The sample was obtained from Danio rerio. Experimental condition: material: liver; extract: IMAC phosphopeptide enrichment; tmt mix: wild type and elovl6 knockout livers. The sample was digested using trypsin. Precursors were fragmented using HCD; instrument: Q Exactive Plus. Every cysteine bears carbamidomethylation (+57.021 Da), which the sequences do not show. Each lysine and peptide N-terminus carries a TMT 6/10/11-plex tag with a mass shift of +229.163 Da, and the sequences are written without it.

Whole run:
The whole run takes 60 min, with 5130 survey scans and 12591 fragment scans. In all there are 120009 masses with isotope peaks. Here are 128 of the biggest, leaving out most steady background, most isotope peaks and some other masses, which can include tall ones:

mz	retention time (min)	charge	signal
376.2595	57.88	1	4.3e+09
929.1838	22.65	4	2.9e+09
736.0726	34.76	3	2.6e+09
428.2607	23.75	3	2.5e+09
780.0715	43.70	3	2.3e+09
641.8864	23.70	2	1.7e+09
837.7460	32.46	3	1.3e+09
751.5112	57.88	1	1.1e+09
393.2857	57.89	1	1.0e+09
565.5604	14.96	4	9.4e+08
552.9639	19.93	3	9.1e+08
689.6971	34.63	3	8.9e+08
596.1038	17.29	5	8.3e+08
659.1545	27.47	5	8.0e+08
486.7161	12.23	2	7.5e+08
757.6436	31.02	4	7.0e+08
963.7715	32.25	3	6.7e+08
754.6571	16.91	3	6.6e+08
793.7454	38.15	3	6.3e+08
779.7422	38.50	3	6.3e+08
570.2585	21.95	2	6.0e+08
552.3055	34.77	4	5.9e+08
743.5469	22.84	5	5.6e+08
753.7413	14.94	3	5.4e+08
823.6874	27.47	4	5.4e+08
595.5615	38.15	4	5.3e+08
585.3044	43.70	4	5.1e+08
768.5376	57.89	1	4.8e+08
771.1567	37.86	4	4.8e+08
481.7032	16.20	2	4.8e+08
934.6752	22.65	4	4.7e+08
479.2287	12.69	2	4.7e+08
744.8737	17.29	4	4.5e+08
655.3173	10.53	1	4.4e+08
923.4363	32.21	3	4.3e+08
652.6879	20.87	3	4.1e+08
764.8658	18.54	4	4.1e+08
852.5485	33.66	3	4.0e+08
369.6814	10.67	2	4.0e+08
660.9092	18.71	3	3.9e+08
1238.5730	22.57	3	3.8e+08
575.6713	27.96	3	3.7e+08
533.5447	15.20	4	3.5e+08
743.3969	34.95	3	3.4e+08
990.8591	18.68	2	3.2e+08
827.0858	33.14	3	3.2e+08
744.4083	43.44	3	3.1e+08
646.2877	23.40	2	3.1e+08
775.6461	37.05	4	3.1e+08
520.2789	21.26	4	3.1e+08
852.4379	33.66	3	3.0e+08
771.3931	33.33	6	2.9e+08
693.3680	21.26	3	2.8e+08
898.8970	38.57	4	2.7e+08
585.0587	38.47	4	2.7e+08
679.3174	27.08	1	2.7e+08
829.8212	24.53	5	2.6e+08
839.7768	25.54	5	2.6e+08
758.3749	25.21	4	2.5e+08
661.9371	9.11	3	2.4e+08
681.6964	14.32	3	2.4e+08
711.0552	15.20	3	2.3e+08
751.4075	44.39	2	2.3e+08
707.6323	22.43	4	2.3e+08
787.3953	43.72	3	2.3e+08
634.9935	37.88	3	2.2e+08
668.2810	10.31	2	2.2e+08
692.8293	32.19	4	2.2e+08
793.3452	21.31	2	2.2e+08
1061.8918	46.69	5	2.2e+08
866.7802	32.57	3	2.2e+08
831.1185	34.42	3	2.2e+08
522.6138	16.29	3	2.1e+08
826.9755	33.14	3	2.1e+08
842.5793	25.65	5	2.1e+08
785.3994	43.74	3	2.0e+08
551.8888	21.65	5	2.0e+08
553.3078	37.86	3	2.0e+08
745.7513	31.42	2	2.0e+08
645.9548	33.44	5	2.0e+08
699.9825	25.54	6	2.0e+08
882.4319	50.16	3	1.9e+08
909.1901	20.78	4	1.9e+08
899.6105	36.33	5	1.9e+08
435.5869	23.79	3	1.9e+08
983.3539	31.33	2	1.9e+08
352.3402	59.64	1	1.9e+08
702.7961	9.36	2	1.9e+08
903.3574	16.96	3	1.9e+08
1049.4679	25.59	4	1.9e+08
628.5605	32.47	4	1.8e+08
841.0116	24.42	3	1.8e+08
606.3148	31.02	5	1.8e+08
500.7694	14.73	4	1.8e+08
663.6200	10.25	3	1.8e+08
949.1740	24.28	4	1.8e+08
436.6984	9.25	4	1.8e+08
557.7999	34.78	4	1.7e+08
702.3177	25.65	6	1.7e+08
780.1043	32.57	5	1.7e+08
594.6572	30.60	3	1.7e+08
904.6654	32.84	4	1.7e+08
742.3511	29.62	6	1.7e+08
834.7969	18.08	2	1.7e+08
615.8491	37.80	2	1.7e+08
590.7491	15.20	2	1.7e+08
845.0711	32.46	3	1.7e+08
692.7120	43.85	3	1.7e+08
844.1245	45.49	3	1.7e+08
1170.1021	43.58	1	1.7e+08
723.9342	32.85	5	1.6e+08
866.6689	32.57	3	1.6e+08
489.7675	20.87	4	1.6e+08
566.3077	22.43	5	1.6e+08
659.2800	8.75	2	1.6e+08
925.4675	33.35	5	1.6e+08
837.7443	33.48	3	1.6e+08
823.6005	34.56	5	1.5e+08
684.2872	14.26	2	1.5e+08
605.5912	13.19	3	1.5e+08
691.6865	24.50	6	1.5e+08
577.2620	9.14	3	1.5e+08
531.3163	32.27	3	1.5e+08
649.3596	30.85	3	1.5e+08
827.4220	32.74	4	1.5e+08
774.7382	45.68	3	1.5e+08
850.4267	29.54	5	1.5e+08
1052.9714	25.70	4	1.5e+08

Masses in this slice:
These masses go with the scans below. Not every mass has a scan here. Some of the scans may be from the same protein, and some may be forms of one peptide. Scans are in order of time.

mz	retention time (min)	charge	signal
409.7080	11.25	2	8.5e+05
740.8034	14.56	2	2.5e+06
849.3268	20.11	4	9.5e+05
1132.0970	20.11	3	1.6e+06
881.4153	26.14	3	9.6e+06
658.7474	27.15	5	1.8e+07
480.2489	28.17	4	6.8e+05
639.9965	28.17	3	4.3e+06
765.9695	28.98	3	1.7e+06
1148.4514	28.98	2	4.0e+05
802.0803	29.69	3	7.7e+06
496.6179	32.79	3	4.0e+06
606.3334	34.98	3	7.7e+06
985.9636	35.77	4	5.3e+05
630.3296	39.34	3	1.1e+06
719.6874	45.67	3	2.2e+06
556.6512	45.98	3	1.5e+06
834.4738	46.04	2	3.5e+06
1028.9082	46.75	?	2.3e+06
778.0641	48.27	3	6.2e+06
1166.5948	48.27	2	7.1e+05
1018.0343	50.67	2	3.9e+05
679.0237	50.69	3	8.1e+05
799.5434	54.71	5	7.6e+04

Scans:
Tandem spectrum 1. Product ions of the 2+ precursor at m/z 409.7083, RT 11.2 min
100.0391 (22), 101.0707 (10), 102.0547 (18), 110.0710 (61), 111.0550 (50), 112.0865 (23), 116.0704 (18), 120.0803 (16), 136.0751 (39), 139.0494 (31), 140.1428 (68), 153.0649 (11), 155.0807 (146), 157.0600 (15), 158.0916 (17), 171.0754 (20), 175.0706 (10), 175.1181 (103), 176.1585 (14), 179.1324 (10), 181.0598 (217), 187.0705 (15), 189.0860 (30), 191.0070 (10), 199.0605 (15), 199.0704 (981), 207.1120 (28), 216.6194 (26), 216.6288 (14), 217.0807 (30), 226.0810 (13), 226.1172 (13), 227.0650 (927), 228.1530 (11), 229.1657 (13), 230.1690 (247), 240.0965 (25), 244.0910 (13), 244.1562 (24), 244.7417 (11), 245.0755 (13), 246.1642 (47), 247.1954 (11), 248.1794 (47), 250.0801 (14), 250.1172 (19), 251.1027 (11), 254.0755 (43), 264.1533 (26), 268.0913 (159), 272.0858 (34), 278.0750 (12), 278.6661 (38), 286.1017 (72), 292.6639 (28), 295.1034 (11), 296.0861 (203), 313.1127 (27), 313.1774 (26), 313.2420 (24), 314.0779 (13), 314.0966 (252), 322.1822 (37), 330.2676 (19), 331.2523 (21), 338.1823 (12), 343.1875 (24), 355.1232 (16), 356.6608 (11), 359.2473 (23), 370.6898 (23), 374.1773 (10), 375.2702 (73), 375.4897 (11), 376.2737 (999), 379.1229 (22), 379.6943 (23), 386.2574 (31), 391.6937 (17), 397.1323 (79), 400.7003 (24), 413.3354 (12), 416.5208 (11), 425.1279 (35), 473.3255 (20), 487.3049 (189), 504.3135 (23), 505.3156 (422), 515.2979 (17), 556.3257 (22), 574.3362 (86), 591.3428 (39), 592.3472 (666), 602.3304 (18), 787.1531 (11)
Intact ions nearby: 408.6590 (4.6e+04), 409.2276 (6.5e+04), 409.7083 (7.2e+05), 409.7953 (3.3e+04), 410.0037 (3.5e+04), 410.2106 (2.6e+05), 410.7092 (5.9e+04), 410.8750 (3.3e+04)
Leading candidate: none found

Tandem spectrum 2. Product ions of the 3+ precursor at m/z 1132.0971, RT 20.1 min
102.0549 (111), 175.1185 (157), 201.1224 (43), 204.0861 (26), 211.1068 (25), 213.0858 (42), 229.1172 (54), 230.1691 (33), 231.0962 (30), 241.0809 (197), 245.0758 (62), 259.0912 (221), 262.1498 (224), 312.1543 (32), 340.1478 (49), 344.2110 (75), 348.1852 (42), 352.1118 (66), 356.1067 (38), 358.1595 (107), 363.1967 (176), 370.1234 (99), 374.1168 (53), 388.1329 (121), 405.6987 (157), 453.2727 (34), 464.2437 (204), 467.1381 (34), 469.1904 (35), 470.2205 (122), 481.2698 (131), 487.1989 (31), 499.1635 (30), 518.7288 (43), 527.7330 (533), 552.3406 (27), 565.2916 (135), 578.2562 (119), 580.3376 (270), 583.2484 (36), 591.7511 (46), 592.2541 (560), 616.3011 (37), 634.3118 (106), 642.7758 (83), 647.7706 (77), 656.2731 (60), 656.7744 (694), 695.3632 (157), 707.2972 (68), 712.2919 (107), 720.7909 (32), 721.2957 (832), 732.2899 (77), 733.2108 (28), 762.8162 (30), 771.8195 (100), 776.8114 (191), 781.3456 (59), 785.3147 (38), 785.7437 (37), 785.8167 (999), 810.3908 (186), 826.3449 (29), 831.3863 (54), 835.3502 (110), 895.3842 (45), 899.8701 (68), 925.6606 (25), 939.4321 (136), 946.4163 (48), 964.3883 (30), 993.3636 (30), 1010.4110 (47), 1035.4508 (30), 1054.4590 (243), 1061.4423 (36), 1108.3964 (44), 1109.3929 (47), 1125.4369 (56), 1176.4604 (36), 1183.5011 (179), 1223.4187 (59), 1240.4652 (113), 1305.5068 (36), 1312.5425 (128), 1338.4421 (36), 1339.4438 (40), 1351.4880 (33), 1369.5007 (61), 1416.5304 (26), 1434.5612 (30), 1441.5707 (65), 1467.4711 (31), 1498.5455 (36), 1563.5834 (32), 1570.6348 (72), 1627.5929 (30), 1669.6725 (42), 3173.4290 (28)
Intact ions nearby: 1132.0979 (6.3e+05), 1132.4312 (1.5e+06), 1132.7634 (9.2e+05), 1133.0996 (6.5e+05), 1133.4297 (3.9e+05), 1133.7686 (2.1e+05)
Leading candidate: NHVDDEDEEEEVEEEDDDNM(ox)S(ph)TTTSR (prob. 95%)
From: ATP-binding cassette sub-family C member 9 isoform X2 (abcc9, A0A8M2BC16)
Fragment annotation: [(175.12, "y(1)"), (262.15, "y(2)"), (363.20, "y(3)"), (464.24, "y(4)"), (565.29, "y(5)"), (732.29, "y(6)"), (993.36, "y(8)"), (1108.40, "y(9)"), (1223.42, "y(10)"), (1338.44, "y(11)"), (344.21, "b(1)"), (481.27, "b(2)"), (580.34, "b(3)"), (695.36, "b(4)"), (348.19, "b(4)++"), (810.39, "b(5)"), (405.70, "b(5)++"), (939.43, "b(6)"), (470.22, "b(6)++"), (1054.46, "b(7)"), (527.73, "b(7)++"), (1183.50, "b(8)"), (592.25, "b(8)++"), (1312.54, "b(9)"), (656.77, "b(9)++"), (721.30, "b(10)++"), (1570.63, "b(11)"), (785.82, "b(11)++"), (835.35, "b(12)++"), (899.87, "b(13)++"), (964.39, "b(14)++"), (634.31, "y(6)-H3PO4"), (781.35, "y(7)-H3PO4"), (895.38, "y(8)-H3PO4"), (1010.41, "y(9)-H3PO4"), (1125.44, "y(10)-H3PO4"), (1240.47, "y(11)-H3PO4"), (1369.50, "y(12)-H3PO4"), (1498.55, "y(13)-H3PO4"), (1627.59, "y(14)-H3PO4"), (518.73, "b(7)-H2O++"), (583.25, "b(8)-H2O++"), (647.77, "b(9)-H2O++"), (712.29, "b(10)-H2O++"), (776.81, "b(11)-H2O++"), (826.34, "b(12)-H2O++"), (453.27, "a(2)"), (552.34, "a(3)"), (201.12, "EV-CO internal"), (211.11, "EV-H2O internal"), (229.12, "EV internal"), (231.10, "EE-CO internal"), (241.08, "EE-H2O internal"), (245.08, "DE internal"), (259.09, "EE internal"), (340.15, "EEV-H2O internal"), (356.11, "EDE-H2O internal"), (358.16, "EEV internal"), (370.12, "EEE-H2O internal"), (374.12, "EDE internal"), (388.13, "EEE internal"), (487.20, "EEEV internal"), (102.05, "immonium E"), (230.17, "cleaved tag"), (1109.39, "y(9) M+1"), (1339.44, "y(11) M+1")]

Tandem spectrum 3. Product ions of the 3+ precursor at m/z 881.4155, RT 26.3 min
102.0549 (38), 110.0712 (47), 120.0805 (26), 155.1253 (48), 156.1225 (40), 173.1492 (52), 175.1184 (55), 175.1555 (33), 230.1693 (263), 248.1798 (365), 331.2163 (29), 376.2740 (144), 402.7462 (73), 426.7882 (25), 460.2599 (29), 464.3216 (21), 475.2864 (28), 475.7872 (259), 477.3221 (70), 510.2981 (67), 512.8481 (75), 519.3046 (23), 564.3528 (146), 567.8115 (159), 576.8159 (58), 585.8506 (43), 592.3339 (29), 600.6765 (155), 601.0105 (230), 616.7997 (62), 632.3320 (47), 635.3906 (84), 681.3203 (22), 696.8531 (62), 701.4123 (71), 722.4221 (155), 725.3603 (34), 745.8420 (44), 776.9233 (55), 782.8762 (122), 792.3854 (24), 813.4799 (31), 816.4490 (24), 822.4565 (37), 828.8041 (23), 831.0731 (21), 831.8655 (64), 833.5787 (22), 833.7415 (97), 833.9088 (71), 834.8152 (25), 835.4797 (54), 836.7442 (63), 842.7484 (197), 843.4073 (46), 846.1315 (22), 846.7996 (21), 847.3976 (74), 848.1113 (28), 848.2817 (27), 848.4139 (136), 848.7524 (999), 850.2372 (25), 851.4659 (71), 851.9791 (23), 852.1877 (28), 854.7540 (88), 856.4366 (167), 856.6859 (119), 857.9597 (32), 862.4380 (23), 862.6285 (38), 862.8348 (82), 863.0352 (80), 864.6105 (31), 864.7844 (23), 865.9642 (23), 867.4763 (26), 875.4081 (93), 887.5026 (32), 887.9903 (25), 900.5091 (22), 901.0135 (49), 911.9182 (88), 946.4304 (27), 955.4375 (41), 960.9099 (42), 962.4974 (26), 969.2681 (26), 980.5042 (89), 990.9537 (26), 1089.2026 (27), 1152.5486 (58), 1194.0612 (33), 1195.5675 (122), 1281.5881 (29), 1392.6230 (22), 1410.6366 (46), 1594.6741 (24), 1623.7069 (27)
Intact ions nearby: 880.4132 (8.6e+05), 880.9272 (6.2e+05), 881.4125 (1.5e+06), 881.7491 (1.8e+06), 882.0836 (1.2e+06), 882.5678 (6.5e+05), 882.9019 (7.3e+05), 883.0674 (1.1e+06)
Leading candidate: TKFDS(ph)DEEGDEESASTK (prob. 99%)
From: Lupus La protein isoform X1 (ssb, A0AC58JQB7)
Fragment annotation: [(376.27, "y(1)"), (477.32, "y(2)"), (564.35, "y(3)"), (635.39, "y(4)"), (722.42, "y(5)"), (851.47, "y(6)"), (980.50, "y(7)"), (1152.55, "y(9)"), (1281.59, "y(10)"), (1410.64, "y(11)"), (331.22, "b(1)"), (475.79, "b(4)++"), (616.80, "b(6)++"), (681.32, "b(7)++"), (745.84, "b(8)++"), (831.87, "b(10)++"), (960.91, "b(12)++"), (962.50, "y(7)-H2O"), (1392.62, "y(11)-H2O"), (1594.67, "y(13)-H3PO4"), (510.30, "b(5)-H3PO4++"), (567.81, "b(6)-H3PO4++"), (632.33, "b(7)-H3PO4++"), (696.85, "b(8)-H3PO4++"), (725.36, "b(9)-H3PO4++"), (782.88, "b(10)-H3PO4++"), (847.40, "b(11)-H3PO4++"), (911.92, "b(12)-H3PO4++"), (955.44, "b(13)-H3PO4++"), (990.95, "b(14)-H3PO4++"), (848.75, "precursor-H3PO4+++"), (875.41, "precursor-H2O+++"), (102.05, "immonium E"), (120.08, "immonium F"), (230.17, "cleaved tag")]

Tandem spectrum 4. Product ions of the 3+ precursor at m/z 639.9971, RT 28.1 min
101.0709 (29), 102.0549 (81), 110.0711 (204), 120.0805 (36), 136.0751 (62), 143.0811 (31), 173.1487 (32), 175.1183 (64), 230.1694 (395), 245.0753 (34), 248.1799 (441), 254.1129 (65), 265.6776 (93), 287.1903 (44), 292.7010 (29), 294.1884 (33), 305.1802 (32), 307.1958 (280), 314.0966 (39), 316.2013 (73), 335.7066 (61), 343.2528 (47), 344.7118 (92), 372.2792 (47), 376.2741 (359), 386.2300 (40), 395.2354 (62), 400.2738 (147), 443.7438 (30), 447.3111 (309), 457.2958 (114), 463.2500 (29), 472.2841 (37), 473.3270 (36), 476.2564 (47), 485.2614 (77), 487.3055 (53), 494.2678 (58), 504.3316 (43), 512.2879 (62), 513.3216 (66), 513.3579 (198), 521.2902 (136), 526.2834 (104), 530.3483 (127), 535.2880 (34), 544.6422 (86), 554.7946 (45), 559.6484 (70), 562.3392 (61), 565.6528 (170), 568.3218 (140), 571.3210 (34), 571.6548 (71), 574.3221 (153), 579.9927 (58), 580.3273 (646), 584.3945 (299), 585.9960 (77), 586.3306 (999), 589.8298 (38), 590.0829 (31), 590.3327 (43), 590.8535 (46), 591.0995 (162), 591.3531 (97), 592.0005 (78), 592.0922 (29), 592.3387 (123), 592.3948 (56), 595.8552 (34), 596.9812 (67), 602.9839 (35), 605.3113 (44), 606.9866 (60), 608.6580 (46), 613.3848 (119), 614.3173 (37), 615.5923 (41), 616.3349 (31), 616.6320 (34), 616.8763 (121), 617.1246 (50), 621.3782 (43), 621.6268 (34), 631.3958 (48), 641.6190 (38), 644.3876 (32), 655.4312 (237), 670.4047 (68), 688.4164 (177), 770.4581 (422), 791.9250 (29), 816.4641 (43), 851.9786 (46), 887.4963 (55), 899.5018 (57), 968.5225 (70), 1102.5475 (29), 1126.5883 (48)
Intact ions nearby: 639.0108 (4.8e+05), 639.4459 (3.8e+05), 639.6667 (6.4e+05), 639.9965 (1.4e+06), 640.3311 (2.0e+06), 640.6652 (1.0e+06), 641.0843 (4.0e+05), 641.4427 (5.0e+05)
Leading candidate: AVLAACS(ph)QFFHK with an M+1 precursor (prob. 85%) or AVLAACS(ph)Q(deam)FFHK (prob. 10%)
Deamidation and a 13C precursor both add about 1 Da.
From: Zinc finger protein 131 isoform X1 (znf131, A0ACD6B7Y0)
Fragment annotation for the leading candidate: [(376.27, "y(1)"), (400.27, "b(2)"), (513.36, "b(3)"), (584.39, "b(4)"), (655.43, "b(5)"), (372.28, "a(2)"), (101.07, "immonium Q"), (110.07, "immonium H"), (120.08, "immonium F"), (230.17, "cleaved tag")]

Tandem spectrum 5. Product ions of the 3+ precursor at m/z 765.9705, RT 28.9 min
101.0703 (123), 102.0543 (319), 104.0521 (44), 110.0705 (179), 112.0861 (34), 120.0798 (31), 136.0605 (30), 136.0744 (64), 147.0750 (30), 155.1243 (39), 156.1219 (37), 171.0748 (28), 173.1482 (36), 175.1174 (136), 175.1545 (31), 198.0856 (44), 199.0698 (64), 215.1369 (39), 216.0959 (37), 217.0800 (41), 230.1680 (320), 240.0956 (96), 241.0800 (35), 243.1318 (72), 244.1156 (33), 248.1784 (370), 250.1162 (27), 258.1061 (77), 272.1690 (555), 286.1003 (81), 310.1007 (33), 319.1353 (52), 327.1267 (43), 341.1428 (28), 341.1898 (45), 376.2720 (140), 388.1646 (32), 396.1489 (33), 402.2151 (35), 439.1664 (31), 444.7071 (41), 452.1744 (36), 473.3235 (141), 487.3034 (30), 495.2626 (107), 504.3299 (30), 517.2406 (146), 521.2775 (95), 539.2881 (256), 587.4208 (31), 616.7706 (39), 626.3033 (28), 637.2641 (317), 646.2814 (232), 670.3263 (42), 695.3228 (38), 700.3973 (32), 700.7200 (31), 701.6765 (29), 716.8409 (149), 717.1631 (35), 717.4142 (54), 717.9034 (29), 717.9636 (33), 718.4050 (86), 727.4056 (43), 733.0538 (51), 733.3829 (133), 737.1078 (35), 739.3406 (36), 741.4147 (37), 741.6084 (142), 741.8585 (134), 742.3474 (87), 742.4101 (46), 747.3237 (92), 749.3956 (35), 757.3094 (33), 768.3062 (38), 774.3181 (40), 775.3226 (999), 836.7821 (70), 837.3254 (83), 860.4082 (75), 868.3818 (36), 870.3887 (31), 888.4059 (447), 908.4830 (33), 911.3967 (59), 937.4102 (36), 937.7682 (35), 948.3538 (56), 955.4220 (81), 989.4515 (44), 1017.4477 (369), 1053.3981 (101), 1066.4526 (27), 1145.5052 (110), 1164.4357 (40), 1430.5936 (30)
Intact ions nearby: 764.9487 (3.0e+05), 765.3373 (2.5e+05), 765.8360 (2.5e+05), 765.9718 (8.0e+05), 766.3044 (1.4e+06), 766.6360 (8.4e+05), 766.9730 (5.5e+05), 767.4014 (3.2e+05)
Leading candidate: GDDEELEQSES(ph)MPTS(ph)PR (prob. 98%)
From: Zinc finger protein 638 isoform X1 (znf638, A0AC58G3M4)
Fragment annotation: [(175.12, "y(1)"), (272.17, "y(2)"), (439.17, "y(3)"), (637.26, "y(5)"), (319.14, "y(5)++"), (768.31, "y(6)"), (402.22, "b(2)"), (517.24, "b(3)"), (646.28, "b(4)"), (775.32, "b(5)"), (888.41, "b(6)"), (1017.45, "b(7)"), (1145.51, "b(8)"), (341.19, "y(3)-H3PO4"), (539.29, "y(5)-H3PO4"), (670.33, "y(6)-H3PO4"), (837.33, "y(7)-H3PO4"), (1053.40, "y(9)-H3PO4"), (757.31, "b(5)-H2O"), (870.39, "b(6)-H2O"), (1430.59, "b(11)-H3PO4"), (747.32, "a(5)"), (860.41, "a(6)"), (989.45, "a(7)"), (198.09, "QS-H2O internal"), (199.07, "SE-H2O internal"), (215.14, "EL-CO internal"), (216.10, "QS internal"), (217.08, "SE internal"), (240.10, "EQ-H2O internal"), (243.13, "EL internal"), (258.11, "EQ internal"), (101.07, "immonium Q"), (102.05, "immonium E"), (104.05, "immonium M"), (112.09, "immonium R-NH3"), (230.17, "cleaved tag")]

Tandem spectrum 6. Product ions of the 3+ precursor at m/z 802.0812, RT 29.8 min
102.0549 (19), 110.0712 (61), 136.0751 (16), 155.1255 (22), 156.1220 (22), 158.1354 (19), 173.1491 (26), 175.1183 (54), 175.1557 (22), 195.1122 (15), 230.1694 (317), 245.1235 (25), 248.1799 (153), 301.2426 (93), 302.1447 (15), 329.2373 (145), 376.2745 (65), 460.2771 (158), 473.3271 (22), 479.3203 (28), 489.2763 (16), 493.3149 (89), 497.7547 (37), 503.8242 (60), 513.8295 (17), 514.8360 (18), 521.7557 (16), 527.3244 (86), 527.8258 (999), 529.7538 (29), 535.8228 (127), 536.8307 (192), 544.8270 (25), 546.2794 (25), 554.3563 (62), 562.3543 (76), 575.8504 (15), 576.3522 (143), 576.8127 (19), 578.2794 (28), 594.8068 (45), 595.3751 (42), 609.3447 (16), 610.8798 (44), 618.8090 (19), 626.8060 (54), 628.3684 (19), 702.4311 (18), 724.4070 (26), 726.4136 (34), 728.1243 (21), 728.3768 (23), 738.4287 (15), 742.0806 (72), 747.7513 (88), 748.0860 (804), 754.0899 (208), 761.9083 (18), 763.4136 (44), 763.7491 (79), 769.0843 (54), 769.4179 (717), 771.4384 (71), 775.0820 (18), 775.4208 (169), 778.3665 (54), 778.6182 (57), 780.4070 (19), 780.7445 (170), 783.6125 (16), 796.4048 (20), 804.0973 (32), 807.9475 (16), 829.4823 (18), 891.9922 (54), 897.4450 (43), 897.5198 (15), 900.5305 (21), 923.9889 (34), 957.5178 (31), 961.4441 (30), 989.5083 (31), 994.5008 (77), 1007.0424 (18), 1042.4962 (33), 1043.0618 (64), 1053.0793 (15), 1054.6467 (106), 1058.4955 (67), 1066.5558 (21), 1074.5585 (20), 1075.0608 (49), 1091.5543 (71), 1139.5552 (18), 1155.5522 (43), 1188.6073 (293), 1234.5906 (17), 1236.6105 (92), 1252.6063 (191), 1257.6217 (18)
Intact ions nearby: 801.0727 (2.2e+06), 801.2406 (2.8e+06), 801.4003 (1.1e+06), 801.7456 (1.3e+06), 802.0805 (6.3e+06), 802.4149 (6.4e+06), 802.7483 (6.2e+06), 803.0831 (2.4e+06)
Leading candidate: VMPAKS(ph)PPPPGGNM(ox)GIGSR (prob. 99%)
From: Myocyte enhancer factor 2aa isoform X2 (mef2aa, A0AC58HSR4)
Fragment annotation: [(175.12, "y(1)"), (489.28, "y(5)"), (961.44, "y(10)"), (1058.50, "y(11)"), (529.75, "y(11)++"), (1155.55, "y(12)"), (578.28, "y(12)++"), (1252.61, "y(13)"), (626.81, "y(13)++"), (329.24, "b(1)"), (460.28, "b(2)"), (628.37, "b(4)"), (493.31, "b(5)++"), (576.81, "b(6)++"), (245.12, "y(2)-NH3"), (302.14, "y(3)-NH3"), (897.45, "y(10)-CH4SO"), (994.50, "y(11)-CH4SO"), (497.75, "y(11)-CH4SO++"), (1091.55, "y(12)-CH4SO"), (546.28, "y(12)-CH4SO++"), (1188.61, "y(13)-CH4SO"), (1234.59, "y(13)-H2O"), (594.81, "y(13)-CH4SO++"), (923.99, "y(17)-H3PO4++"), (989.51, "y(18)-H3PO4++"), (1054.65, "b(6)-H3PO4"), (527.83, "b(6)-H3PO4++"), (576.35, "b(7)-H3PO4++"), (761.91, "b(10)-H2O++"), (301.24, "a(1)"), (769.42, "precursor-H3PO4+++"), (780.74, "precursor-CH4SO+++"), (796.40, "precursor-NH3+++"), (230.17, "cleaved tag")]

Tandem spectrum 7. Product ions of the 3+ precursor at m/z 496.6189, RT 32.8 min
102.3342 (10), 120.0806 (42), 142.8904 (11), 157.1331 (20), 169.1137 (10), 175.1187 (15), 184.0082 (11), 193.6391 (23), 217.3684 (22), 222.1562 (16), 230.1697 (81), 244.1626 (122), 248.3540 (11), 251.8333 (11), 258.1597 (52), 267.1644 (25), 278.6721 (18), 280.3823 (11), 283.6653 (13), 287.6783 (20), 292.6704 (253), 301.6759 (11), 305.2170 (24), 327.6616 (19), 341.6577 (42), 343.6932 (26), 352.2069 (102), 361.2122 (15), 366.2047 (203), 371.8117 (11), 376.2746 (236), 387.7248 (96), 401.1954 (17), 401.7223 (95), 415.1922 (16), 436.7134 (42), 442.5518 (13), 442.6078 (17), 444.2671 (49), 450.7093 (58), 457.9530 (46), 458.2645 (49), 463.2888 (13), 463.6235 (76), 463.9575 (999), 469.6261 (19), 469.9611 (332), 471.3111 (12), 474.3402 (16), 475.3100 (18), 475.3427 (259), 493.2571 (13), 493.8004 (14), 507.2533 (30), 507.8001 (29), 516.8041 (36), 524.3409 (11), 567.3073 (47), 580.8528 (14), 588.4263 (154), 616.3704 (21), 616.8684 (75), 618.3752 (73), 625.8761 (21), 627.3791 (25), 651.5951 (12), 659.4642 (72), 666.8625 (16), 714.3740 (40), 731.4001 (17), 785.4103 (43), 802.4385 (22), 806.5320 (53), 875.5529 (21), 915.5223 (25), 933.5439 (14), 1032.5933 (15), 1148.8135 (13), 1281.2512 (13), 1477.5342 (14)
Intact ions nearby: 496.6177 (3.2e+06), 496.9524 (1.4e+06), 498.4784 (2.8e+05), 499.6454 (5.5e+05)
Leading candidate: RES(ph)FALVK (prob. 99%)
From: Protein phosphatase Slingshot homolog 1 (si:ch211-203d1.3, A0A8M9PUK7)
Fragment annotation: [(376.27, "y(1)"), (475.34, "y(2)"), (588.43, "y(3)"), (659.46, "y(4)"), (806.53, "y(5)"), (193.64, "b(1)++"), (258.16, "b(2)++"), (341.66, "b(3)++"), (415.19, "b(4)++"), (450.71, "b(5)++"), (507.25, "b(6)++"), (875.55, "y(6)-H3PO4"), (292.67, "b(3)-H3PO4++"), (731.40, "b(4)-H3PO4"), (366.20, "b(4)-H3PO4++"), (802.44, "b(5)-H3PO4"), (401.72, "b(5)-H3PO4++"), (915.52, "b(6)-H3PO4"), (458.26, "b(6)-H3PO4++"), (507.80, "b(7)-H3PO4++"), (463.96, "precursor-H3PO4+++"), (120.08, "immonium F"), (230.17, "cleaved tag")]

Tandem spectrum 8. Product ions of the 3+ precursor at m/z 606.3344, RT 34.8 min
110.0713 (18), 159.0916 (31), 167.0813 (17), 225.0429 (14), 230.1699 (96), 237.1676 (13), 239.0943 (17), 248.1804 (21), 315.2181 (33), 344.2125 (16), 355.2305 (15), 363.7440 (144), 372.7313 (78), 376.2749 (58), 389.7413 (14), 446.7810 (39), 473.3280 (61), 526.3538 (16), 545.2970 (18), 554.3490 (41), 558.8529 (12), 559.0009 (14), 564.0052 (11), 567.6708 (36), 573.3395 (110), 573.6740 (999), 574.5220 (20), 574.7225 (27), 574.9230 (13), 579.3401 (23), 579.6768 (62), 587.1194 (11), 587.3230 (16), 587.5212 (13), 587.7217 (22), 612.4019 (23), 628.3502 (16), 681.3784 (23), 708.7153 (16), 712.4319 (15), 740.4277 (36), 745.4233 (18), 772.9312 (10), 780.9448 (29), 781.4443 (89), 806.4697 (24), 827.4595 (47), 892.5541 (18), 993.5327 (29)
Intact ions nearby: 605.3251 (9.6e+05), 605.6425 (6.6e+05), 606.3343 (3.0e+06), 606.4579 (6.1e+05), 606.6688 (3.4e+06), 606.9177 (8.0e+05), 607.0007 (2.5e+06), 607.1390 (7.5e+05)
Leading candidate: GGPLWSPS(ph)PPRK (prob. 98%)
From: NFATC2-interacting protein (nfatc2ip, F1Q553)
Fragment annotation: [(376.27, "y(1)"), (315.22, "y(3)++"), (363.74, "y(4)++"), (344.21, "b(2)"), (554.35, "b(4)"), (740.43, "b(5)"), (827.46, "b(6)"), (612.40, "y(3)-NH3"), (355.23, "y(4)-NH3++"), (892.55, "y(6)-H3PO4"), (446.78, "y(6)-H3PO4++"), (993.53, "b(8)-H3PO4"), (526.35, "a(4)"), (712.43, "a(5)"), (573.67, "precursor-H3PO4+++"), (159.09, "immonium W"), (230.17, "cleaved tag")]

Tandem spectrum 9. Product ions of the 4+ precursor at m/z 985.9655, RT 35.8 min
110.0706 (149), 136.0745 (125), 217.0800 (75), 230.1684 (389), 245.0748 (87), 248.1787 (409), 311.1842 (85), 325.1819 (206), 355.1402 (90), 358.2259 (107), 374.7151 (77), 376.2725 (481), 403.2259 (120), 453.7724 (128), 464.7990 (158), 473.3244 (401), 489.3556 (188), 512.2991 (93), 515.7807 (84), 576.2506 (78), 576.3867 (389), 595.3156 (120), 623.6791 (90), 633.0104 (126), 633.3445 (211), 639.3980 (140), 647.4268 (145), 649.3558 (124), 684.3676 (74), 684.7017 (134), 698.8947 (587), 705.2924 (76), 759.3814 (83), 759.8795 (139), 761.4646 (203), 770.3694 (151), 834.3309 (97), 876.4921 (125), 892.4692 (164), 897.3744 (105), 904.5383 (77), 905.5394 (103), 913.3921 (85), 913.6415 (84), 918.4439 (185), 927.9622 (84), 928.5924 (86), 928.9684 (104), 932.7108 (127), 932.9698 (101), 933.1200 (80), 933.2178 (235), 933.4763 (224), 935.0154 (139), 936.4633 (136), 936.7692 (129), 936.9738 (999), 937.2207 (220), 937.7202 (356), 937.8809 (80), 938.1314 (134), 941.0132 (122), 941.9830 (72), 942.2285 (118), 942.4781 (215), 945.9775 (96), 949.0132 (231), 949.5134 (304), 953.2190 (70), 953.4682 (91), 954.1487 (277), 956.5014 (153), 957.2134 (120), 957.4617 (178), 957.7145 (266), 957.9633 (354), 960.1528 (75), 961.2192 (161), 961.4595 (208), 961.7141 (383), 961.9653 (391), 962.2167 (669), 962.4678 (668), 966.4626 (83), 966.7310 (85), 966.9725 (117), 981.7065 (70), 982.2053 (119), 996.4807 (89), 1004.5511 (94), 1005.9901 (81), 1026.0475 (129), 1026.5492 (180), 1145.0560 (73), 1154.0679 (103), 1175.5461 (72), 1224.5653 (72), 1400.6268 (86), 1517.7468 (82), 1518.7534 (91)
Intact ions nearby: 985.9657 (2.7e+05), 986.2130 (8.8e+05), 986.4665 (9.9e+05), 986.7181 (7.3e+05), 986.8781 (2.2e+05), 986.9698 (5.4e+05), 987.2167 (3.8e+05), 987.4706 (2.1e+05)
Leading candidate: unknown

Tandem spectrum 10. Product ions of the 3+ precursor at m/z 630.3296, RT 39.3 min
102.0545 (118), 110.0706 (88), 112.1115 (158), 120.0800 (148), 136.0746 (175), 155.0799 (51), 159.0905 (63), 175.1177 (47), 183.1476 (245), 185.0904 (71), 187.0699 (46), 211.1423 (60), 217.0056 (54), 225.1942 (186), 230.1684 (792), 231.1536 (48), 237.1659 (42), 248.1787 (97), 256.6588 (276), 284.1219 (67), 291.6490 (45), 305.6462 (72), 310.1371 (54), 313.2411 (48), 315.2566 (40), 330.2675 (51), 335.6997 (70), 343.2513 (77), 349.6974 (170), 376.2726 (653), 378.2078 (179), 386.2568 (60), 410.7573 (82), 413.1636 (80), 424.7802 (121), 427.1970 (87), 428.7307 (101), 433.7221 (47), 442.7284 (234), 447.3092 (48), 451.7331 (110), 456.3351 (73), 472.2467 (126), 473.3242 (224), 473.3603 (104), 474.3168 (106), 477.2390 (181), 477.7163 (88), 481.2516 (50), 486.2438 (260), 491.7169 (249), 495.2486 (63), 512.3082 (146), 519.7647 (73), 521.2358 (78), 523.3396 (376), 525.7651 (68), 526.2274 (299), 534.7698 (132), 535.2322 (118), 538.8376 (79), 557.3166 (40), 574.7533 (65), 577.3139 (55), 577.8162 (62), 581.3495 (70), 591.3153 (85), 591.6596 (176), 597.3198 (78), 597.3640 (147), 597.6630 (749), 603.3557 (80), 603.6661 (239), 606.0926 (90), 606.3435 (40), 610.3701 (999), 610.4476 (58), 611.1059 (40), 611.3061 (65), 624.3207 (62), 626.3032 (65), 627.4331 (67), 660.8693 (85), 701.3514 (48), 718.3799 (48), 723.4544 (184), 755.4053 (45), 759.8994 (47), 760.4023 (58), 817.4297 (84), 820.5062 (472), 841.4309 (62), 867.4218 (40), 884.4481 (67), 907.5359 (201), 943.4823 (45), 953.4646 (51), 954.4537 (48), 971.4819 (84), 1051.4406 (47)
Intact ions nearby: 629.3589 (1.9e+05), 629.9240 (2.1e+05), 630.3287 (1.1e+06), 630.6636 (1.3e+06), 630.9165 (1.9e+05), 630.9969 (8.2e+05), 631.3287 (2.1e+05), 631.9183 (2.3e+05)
Leading candidate: RGS(ph)WGESPISFK (prob. 99%)
From: Regulator of G-protein signaling 14 isoform X1 (rgs14b, A0AC58ID89)
Fragment annotation: [(376.27, "y(1)"), (523.34, "y(2)"), (610.37, "y(3)"), (723.45, "y(4)"), (820.51, "y(5)"), (410.76, "y(5)++"), (907.54, "y(6)"), (305.65, "b(3)++"), (427.20, "b(5)++"), (491.72, "b(6)++"), (535.23, "b(7)++"), (512.31, "b(3)-H3PO4"), (256.66, "b(3)-H3PO4++"), (349.70, "b(4)-H3PO4++"), (755.41, "b(5)-H3PO4"), (378.21, "b(5)-H3PO4++"), (884.45, "b(6)-H3PO4"), (442.73, "b(6)-H3PO4++"), (971.48, "b(7)-H3PO4"), (1051.44, "b(7)-H2O"), (486.24, "b(7)-H3PO4++"), (526.23, "b(7)-H2O++"), (534.77, "b(8)-H3PO4++"), (574.75, "b(8)-H2O++"), (591.32, "b(9)-H3PO4++"), (597.66, "precursor-H3PO4+++"), (624.32, "precursor-H2O+++"), (183.15, "PI-CO internal"), (185.09, "SP internal"), (187.07, "GE internal"), (211.14, "PI internal"), (102.05, "immonium E"), (120.08, "immonium F"), (159.09, "immonium W"), (230.17, "cleaved tag")]

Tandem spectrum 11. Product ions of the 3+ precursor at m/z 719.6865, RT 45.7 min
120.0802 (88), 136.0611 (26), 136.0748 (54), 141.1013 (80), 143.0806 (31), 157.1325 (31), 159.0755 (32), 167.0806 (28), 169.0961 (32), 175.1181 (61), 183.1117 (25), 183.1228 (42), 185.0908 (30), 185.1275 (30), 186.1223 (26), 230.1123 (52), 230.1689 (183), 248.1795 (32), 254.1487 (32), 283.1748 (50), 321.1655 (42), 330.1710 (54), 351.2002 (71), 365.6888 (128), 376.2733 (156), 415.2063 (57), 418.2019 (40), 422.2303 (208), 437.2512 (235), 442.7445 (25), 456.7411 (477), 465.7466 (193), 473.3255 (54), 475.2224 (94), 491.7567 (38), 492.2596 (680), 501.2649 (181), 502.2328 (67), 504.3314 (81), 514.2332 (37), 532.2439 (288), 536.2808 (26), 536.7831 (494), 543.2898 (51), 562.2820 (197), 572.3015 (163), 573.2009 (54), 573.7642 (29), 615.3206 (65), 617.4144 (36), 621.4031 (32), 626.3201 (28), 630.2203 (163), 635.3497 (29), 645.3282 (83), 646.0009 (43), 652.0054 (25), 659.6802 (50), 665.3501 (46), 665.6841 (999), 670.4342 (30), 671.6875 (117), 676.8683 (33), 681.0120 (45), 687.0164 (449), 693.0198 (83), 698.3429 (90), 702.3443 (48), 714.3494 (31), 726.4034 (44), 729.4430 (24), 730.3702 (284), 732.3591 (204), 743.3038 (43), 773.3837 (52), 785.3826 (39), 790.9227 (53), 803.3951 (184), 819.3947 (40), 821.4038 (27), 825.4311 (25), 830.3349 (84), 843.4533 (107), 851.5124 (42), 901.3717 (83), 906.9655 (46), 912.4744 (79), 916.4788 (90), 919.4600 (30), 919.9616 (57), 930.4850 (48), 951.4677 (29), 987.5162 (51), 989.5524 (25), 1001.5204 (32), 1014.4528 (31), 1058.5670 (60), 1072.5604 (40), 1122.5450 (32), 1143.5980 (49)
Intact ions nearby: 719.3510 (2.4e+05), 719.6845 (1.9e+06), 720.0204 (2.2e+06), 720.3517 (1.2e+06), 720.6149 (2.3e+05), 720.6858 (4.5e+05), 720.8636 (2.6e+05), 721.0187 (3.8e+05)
Leading candidate: CATPALSAAALASLGGSSS(ph)R (prob. 35%) or CATPALSAAALASLGGSS(ph)SR (prob. 30%) or CATPALSAAALASLGGS(ph)SSR (prob. 25%)
Positional isomers that this scan does not fully resolve.
From: Leucine-rich repeat flightless-interacting protein 2 (lrrfip2, A0A8M2BGT5)
Fragment annotation for the leading candidate: [(175.12, "y(1)"), (573.20, "y(5)"), (630.22, "y(6)"), (743.30, "y(7)"), (830.33, "y(8)"), (901.37, "y(9)"), (1014.45, "y(10)"), (714.35, "y(15)++"), (562.28, "b(3)"), (730.37, "b(5)"), (843.45, "b(6)"), (930.49, "b(7)"), (1001.52, "b(8)"), (1072.56, "b(9)"), (1143.60, "b(10)"), (418.20, "y(4)-H3PO4"), (475.22, "y(5)-H3PO4"), (532.24, "y(6)-H3PO4"), (645.33, "y(7)-H3PO4"), (732.36, "y(8)-H3PO4"), (803.40, "y(9)-H3PO4"), (916.48, "y(10)-H3PO4"), (987.52, "y(11)-H3PO4"), (665.35, "y(15)-H3PO4++"), (912.47, "b(7)-H2O"), (230.11, "SAA internal"), (230.17, "cleaved tag")]

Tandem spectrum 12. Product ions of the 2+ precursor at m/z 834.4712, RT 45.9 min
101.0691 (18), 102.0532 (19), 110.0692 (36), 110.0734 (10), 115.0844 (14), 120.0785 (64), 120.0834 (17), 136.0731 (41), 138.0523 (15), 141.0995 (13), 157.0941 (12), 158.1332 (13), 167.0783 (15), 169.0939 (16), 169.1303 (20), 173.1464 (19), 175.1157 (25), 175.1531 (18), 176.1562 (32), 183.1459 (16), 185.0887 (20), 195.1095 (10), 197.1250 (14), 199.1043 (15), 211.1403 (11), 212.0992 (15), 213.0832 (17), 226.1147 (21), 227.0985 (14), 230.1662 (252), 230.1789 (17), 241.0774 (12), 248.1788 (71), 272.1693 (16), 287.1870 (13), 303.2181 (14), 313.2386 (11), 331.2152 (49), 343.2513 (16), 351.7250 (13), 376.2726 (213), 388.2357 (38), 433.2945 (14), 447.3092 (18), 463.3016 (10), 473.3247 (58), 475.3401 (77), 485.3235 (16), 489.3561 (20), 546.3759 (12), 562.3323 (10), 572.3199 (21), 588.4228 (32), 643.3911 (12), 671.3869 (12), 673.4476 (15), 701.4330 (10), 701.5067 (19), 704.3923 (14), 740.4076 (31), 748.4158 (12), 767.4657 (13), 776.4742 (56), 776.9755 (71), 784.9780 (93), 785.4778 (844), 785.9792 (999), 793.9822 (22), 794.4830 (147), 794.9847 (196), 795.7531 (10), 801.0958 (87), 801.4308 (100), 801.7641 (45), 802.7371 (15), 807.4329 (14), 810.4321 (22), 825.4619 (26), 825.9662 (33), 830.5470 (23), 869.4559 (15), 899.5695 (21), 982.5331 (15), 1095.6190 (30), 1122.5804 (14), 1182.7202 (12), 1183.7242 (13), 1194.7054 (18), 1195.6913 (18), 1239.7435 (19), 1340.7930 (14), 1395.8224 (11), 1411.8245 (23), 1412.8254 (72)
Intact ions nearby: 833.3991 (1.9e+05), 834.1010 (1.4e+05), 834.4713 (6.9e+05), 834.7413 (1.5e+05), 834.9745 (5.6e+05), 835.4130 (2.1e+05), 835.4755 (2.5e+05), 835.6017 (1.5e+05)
Leading candidate: TGPSVS(ph)ELIVK (prob. 99%)
From: Histone H1 (zgc:110425, Q503M9)
Fragment annotation: [(376.27, "y(1)"), (475.34, "y(2)"), (588.42, "y(3)"), (701.51, "y(4)"), (830.55, "y(5)"), (331.22, "b(1)"), (388.24, "b(2)"), (572.32, "b(4)"), (671.39, "b(5)"), (899.57, "y(6)-H3PO4"), (1182.72, "y(9)-H3PO4"), (1239.74, "y(10)-H3PO4"), (740.41, "b(6)-H3PO4"), (869.46, "b(7)-H3PO4"), (982.53, "b(8)-H3PO4"), (1095.62, "b(9)-H3PO4"), (303.22, "a(1)"), (643.39, "a(5)"), (785.48, "precursor-H3PO4++"), (825.46, "precursor-H2O++"), (102.05, "immonium E"), (230.17, "cleaved tag"), (785.98, "precursor-H3PO4++ M+1"), (825.97, "precursor-H2O++ M+1"), (1183.72, "y(9)-H3PO4 M+1")]

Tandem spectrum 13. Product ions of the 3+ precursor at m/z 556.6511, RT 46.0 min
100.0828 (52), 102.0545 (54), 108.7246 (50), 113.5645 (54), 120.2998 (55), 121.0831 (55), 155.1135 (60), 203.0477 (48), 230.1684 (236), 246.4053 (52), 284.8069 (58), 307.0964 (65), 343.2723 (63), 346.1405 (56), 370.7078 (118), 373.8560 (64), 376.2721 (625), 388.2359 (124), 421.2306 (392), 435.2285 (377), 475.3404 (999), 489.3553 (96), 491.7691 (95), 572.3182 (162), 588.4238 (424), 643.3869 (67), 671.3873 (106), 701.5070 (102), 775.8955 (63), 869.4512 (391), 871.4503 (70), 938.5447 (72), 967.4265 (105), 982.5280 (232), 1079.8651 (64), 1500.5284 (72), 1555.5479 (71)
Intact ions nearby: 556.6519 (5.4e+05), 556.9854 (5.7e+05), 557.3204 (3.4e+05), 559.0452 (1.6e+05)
The same neutral mass as scan 12, at another charge and at about the same time. Shared peaks include scan 12's b(2), b(4), b(5), y(1), y(2), y(3) and y(4).
Leading candidate: TGPSVS(ph)ELIVK (prob. 99%)
From: Histone H1 (zgc:110425, Q503M9)
Fragment annotation: [(376.27, "y(1)"), (475.34, "y(2)"), (588.42, "y(3)"), (701.51, "y(4)"), (388.24, "b(2)"), (572.32, "b(4)"), (671.39, "b(5)"), (967.43, "b(7)"), (869.45, "b(7)-H3PO4"), (982.53, "b(8)-H3PO4"), (102.05, "immonium E"), (230.17, "cleaved tag")]

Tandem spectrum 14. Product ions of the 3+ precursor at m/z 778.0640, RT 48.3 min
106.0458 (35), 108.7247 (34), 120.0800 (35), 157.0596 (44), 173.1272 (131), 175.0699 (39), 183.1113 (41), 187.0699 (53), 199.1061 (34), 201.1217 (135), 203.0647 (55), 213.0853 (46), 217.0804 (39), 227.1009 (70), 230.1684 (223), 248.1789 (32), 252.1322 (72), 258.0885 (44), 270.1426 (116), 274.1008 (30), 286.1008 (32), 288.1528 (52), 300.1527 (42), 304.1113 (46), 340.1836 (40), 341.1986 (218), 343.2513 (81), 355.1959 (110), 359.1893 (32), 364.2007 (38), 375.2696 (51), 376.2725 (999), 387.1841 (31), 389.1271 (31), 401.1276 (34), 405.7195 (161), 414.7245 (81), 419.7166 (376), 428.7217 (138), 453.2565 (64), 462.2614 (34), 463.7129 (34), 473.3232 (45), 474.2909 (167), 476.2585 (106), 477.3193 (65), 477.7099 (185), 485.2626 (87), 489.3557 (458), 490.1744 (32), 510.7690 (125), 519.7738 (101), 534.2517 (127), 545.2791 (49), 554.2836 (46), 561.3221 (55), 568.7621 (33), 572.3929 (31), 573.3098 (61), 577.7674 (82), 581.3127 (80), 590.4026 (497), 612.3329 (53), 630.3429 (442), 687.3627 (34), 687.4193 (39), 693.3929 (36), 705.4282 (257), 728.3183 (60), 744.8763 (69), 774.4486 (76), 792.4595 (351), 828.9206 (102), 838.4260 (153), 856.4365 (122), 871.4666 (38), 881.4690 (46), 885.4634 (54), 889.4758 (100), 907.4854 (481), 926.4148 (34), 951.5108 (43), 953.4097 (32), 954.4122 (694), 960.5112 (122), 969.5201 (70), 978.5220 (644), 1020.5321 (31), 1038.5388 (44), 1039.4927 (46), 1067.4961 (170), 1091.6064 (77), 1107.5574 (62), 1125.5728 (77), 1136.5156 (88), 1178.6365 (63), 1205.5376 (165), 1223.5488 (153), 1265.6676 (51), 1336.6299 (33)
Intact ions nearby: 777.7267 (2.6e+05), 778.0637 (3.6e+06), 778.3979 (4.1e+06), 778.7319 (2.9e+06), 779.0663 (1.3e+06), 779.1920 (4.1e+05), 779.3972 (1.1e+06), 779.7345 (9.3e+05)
Leading candidate: LMSS(ph)PELSSIADSDTLK (prob. 98%)
From: Zinc finger protein 638 isoform X1 (znf638, A0AC58G3M4)
Fragment annotation: [(376.27, "y(1)"), (489.36, "y(2)"), (590.40, "y(3)"), (705.43, "y(4)"), (792.46, "y(5)"), (907.49, "y(6)"), (978.52, "y(7)"), (1091.61, "y(8)"), (1178.64, "y(9)"), (1265.67, "y(10)"), (343.25, "b(1)"), (474.29, "b(2)"), (561.32, "b(3)"), (728.32, "b(4)"), (954.41, "b(6)"), (1067.50, "b(7)"), (572.39, "y(3)-H2O"), (687.42, "y(4)-H2O"), (774.45, "y(5)-H2O"), (889.48, "y(6)-H2O"), (960.51, "y(7)-H2O"), (581.31, "y(9)-NH3++"), (630.34, "b(4)-H3PO4"), (856.44, "b(6)-H3PO4"), (969.52, "b(7)-H3PO4"), (1136.52, "b(8)-H2O"), (1223.55, "b(9)-H2O"), (1336.63, "b(10)-H2O"), (926.41, "a(6)"), (157.06, "SS-H2O internal"), (173.13, "LS-CO internal"), (175.07, "SS internal"), (183.11, "LS-H2O internal"), (187.07, "AD internal"), (199.11, "PE-CO internal"), (201.12, "LS internal"), (203.06, "DS internal"), (217.08, "DT internal"), (227.10, "PE internal"), (270.14, "LSS-H2O internal"), (274.10, "ADS internal"), (286.10, "SDT-H2O internal"), (288.15, "LSS internal"), (300.15, "IAD internal"), (304.11, "SDT internal"), (340.18, "PEL internal"), (359.19, "SSIA internal"), (387.18, "SIAD internal"), (389.13, "ADSD internal"), (230.17, "cleaved tag")]

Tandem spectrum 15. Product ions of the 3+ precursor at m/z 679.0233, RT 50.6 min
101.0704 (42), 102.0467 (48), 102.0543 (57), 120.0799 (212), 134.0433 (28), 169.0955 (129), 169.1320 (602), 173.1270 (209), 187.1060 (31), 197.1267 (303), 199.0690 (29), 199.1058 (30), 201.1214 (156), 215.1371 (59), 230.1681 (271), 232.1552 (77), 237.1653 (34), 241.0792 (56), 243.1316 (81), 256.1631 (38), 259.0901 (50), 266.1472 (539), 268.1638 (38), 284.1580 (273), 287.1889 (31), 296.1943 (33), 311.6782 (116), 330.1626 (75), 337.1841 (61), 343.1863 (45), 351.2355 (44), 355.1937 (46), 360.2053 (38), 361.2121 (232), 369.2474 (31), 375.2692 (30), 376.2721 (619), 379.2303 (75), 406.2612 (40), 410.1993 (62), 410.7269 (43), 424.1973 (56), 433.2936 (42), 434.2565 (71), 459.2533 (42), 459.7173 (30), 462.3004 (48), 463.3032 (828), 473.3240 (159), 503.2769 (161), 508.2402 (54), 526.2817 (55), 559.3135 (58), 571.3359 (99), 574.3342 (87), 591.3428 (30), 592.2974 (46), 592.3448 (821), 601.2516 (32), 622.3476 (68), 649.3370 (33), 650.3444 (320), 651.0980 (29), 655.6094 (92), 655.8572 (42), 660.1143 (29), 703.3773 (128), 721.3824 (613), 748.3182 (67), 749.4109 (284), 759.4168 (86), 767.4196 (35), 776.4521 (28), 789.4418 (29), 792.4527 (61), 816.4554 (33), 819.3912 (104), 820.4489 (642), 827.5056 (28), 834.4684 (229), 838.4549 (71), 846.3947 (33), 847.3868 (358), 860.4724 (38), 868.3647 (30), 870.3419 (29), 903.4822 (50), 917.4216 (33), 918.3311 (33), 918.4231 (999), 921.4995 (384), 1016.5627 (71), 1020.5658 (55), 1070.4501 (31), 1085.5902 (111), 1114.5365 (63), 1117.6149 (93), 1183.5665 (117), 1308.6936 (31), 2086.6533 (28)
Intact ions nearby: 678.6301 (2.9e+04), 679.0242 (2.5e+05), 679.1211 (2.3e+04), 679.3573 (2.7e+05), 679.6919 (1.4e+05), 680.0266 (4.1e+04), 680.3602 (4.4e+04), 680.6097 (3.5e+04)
Leading candidate: GFS(ph)FVAPVSLEESK (prob. 99%)
From: Ribosomal protein S6 kinase alpha-6 (rps6ka6, Q6PFQ0)
Fragment annotation: [(376.27, "y(1)"), (463.30, "y(2)"), (232.16, "y(2)++"), (592.34, "y(3)"), (721.38, "y(4)"), (834.47, "y(5)"), (921.50, "y(6)"), (1020.57, "y(7)"), (1117.61, "y(8)"), (559.31, "y(8)++"), (287.19, "b(1)"), (434.26, "b(2)"), (601.25, "b(3)"), (748.32, "b(4)"), (847.39, "b(5)"), (918.42, "b(6)"), (1114.54, "b(8)"), (574.33, "y(3)-H2O"), (703.38, "y(4)-H2O"), (816.46, "y(5)-H2O"), (903.48, "y(6)-H2O"), (503.28, "b(3)-H3PO4"), (650.34, "b(4)-H3PO4"), (749.41, "b(5)-H3PO4"), (820.45, "b(6)-H3PO4"), (1016.56, "b(8)-H3PO4"), (1183.57, "b(9)-H2O"), (406.26, "a(2)"), (819.39, "a(5)"), (169.10, "AP internal"), (169.13, "PV-CO internal"), (173.13, "SL-CO internal"), (187.11, "VS internal"), (197.13, "PV internal"), (201.12, "SL internal"), (215.14, "LE-CO internal"), (241.08, "EE-H2O internal"), (243.13, "LE internal"), (259.09, "EE internal"), (266.15, "PVS-H2O internal"), (268.16, "VAP internal"), (284.16, "PVS internal"), (330.16, "SLE internal"), (355.19, "APVS internal"), (526.28, "PVSLE internal"), (102.05, "immonium E"), (120.08, "immonium F"), (230.17, "cleaved tag")]

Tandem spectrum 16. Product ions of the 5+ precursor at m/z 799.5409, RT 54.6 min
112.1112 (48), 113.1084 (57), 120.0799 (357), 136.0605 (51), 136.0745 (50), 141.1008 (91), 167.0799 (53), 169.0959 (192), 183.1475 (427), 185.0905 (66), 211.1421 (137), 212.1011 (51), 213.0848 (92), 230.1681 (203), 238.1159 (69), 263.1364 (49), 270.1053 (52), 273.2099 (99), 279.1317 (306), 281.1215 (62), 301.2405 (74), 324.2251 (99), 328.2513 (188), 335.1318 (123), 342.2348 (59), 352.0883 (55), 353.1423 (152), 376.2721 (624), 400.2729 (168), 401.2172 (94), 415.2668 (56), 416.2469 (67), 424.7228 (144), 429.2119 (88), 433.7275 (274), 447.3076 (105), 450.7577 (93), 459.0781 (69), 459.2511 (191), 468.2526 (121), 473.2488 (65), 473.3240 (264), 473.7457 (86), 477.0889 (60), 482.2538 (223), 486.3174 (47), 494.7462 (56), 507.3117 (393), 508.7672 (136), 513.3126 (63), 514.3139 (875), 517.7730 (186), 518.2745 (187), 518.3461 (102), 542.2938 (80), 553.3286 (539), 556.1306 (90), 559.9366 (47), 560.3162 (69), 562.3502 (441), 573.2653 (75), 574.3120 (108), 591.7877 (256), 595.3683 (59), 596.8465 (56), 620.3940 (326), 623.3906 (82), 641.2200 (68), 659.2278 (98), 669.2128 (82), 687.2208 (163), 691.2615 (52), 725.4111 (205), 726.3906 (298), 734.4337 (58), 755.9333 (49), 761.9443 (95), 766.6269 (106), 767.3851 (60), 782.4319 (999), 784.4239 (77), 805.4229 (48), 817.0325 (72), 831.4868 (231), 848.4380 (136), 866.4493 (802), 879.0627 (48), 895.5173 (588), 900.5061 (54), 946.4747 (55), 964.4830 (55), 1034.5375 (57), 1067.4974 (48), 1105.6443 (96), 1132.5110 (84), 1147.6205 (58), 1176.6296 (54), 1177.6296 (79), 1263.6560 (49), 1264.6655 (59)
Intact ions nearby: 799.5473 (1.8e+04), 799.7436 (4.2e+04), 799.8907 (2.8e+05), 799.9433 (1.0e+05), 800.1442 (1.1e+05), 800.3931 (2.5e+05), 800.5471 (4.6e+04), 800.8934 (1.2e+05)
Leading candidate: not identified

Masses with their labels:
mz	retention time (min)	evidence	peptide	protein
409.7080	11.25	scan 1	unlabelled	-
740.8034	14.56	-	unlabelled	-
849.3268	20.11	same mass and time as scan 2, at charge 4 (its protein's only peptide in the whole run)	NHVDDEDEEEEVEEEDDDNM(ox)S(ph)TTTSR	abcc9 (rests on one peptide)
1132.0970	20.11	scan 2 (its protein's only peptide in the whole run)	NHVDDEDEEEEVEEEDDDNM(ox)S(ph)TTTSR	abcc9 (rests on one peptide)
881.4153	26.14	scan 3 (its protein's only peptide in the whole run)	TKFDS(ph)DEEGDEESASTK	ssb (rests on one peptide)
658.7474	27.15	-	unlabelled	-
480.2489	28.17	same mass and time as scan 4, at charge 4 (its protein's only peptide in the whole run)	AVLAACS(ph)QFFHK with an M+1 precursor	znf131 (rests on one peptide)
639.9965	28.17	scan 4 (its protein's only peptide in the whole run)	AVLAACS(ph)QFFHK with an M+1 precursor	znf131 (rests on one peptide)
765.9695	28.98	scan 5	GDDEELEQSES(ph)MPTS(ph)PR	znf638
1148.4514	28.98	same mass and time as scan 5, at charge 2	GDDEELEQSES(ph)MPTS(ph)PR	znf638
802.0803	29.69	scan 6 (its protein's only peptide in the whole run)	VMPAKS(ph)PPPPGGNM(ox)GIGSR	mef2aa (rests on one peptide)
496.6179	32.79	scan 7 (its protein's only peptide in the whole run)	RES(ph)FALVK	si:ch211-203d1.3 (rests on one peptide)
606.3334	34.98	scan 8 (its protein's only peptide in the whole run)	GGPLWSPS(ph)PPRK	nfatc2ip (rests on one peptide)
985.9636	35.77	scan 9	unlabelled	-
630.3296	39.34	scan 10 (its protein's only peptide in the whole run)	RGS(ph)WGESPISFK	rgs14b (rests on one peptide)
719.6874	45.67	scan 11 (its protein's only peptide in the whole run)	CATPALSAAALASLGGSSS(ph)R (site uncertain)	lrrfip2 (rests on one peptide)
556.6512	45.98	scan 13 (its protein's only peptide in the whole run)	TGPSVS(ph)ELIVK	Histone H1 (Q503M9) (rests on one peptide)
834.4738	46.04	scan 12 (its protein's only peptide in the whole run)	TGPSVS(ph)ELIVK	Histone H1 (Q503M9) (rests on one peptide)
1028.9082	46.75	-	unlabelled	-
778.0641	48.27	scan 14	LMSS(ph)PELSSIADSDTLK	znf638
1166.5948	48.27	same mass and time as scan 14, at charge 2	LMSS(ph)PELSSIADSDTLK	znf638
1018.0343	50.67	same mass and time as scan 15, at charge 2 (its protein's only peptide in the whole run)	GFS(ph)FVAPVSLEESK	rps6ka6 (rests on one peptide)
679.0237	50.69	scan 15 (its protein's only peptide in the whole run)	GFS(ph)FVAPVSLEESK	rps6ka6 (rests on one peptide)
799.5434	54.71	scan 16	unlabelled	-

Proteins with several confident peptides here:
- Scans 5 and 14: 2 peptides of Zinc finger protein 638 isoform X1 (znf638, A0AC58G3M4). These scans cover residues 686-702 and 2002-2018 of its 2307 residues.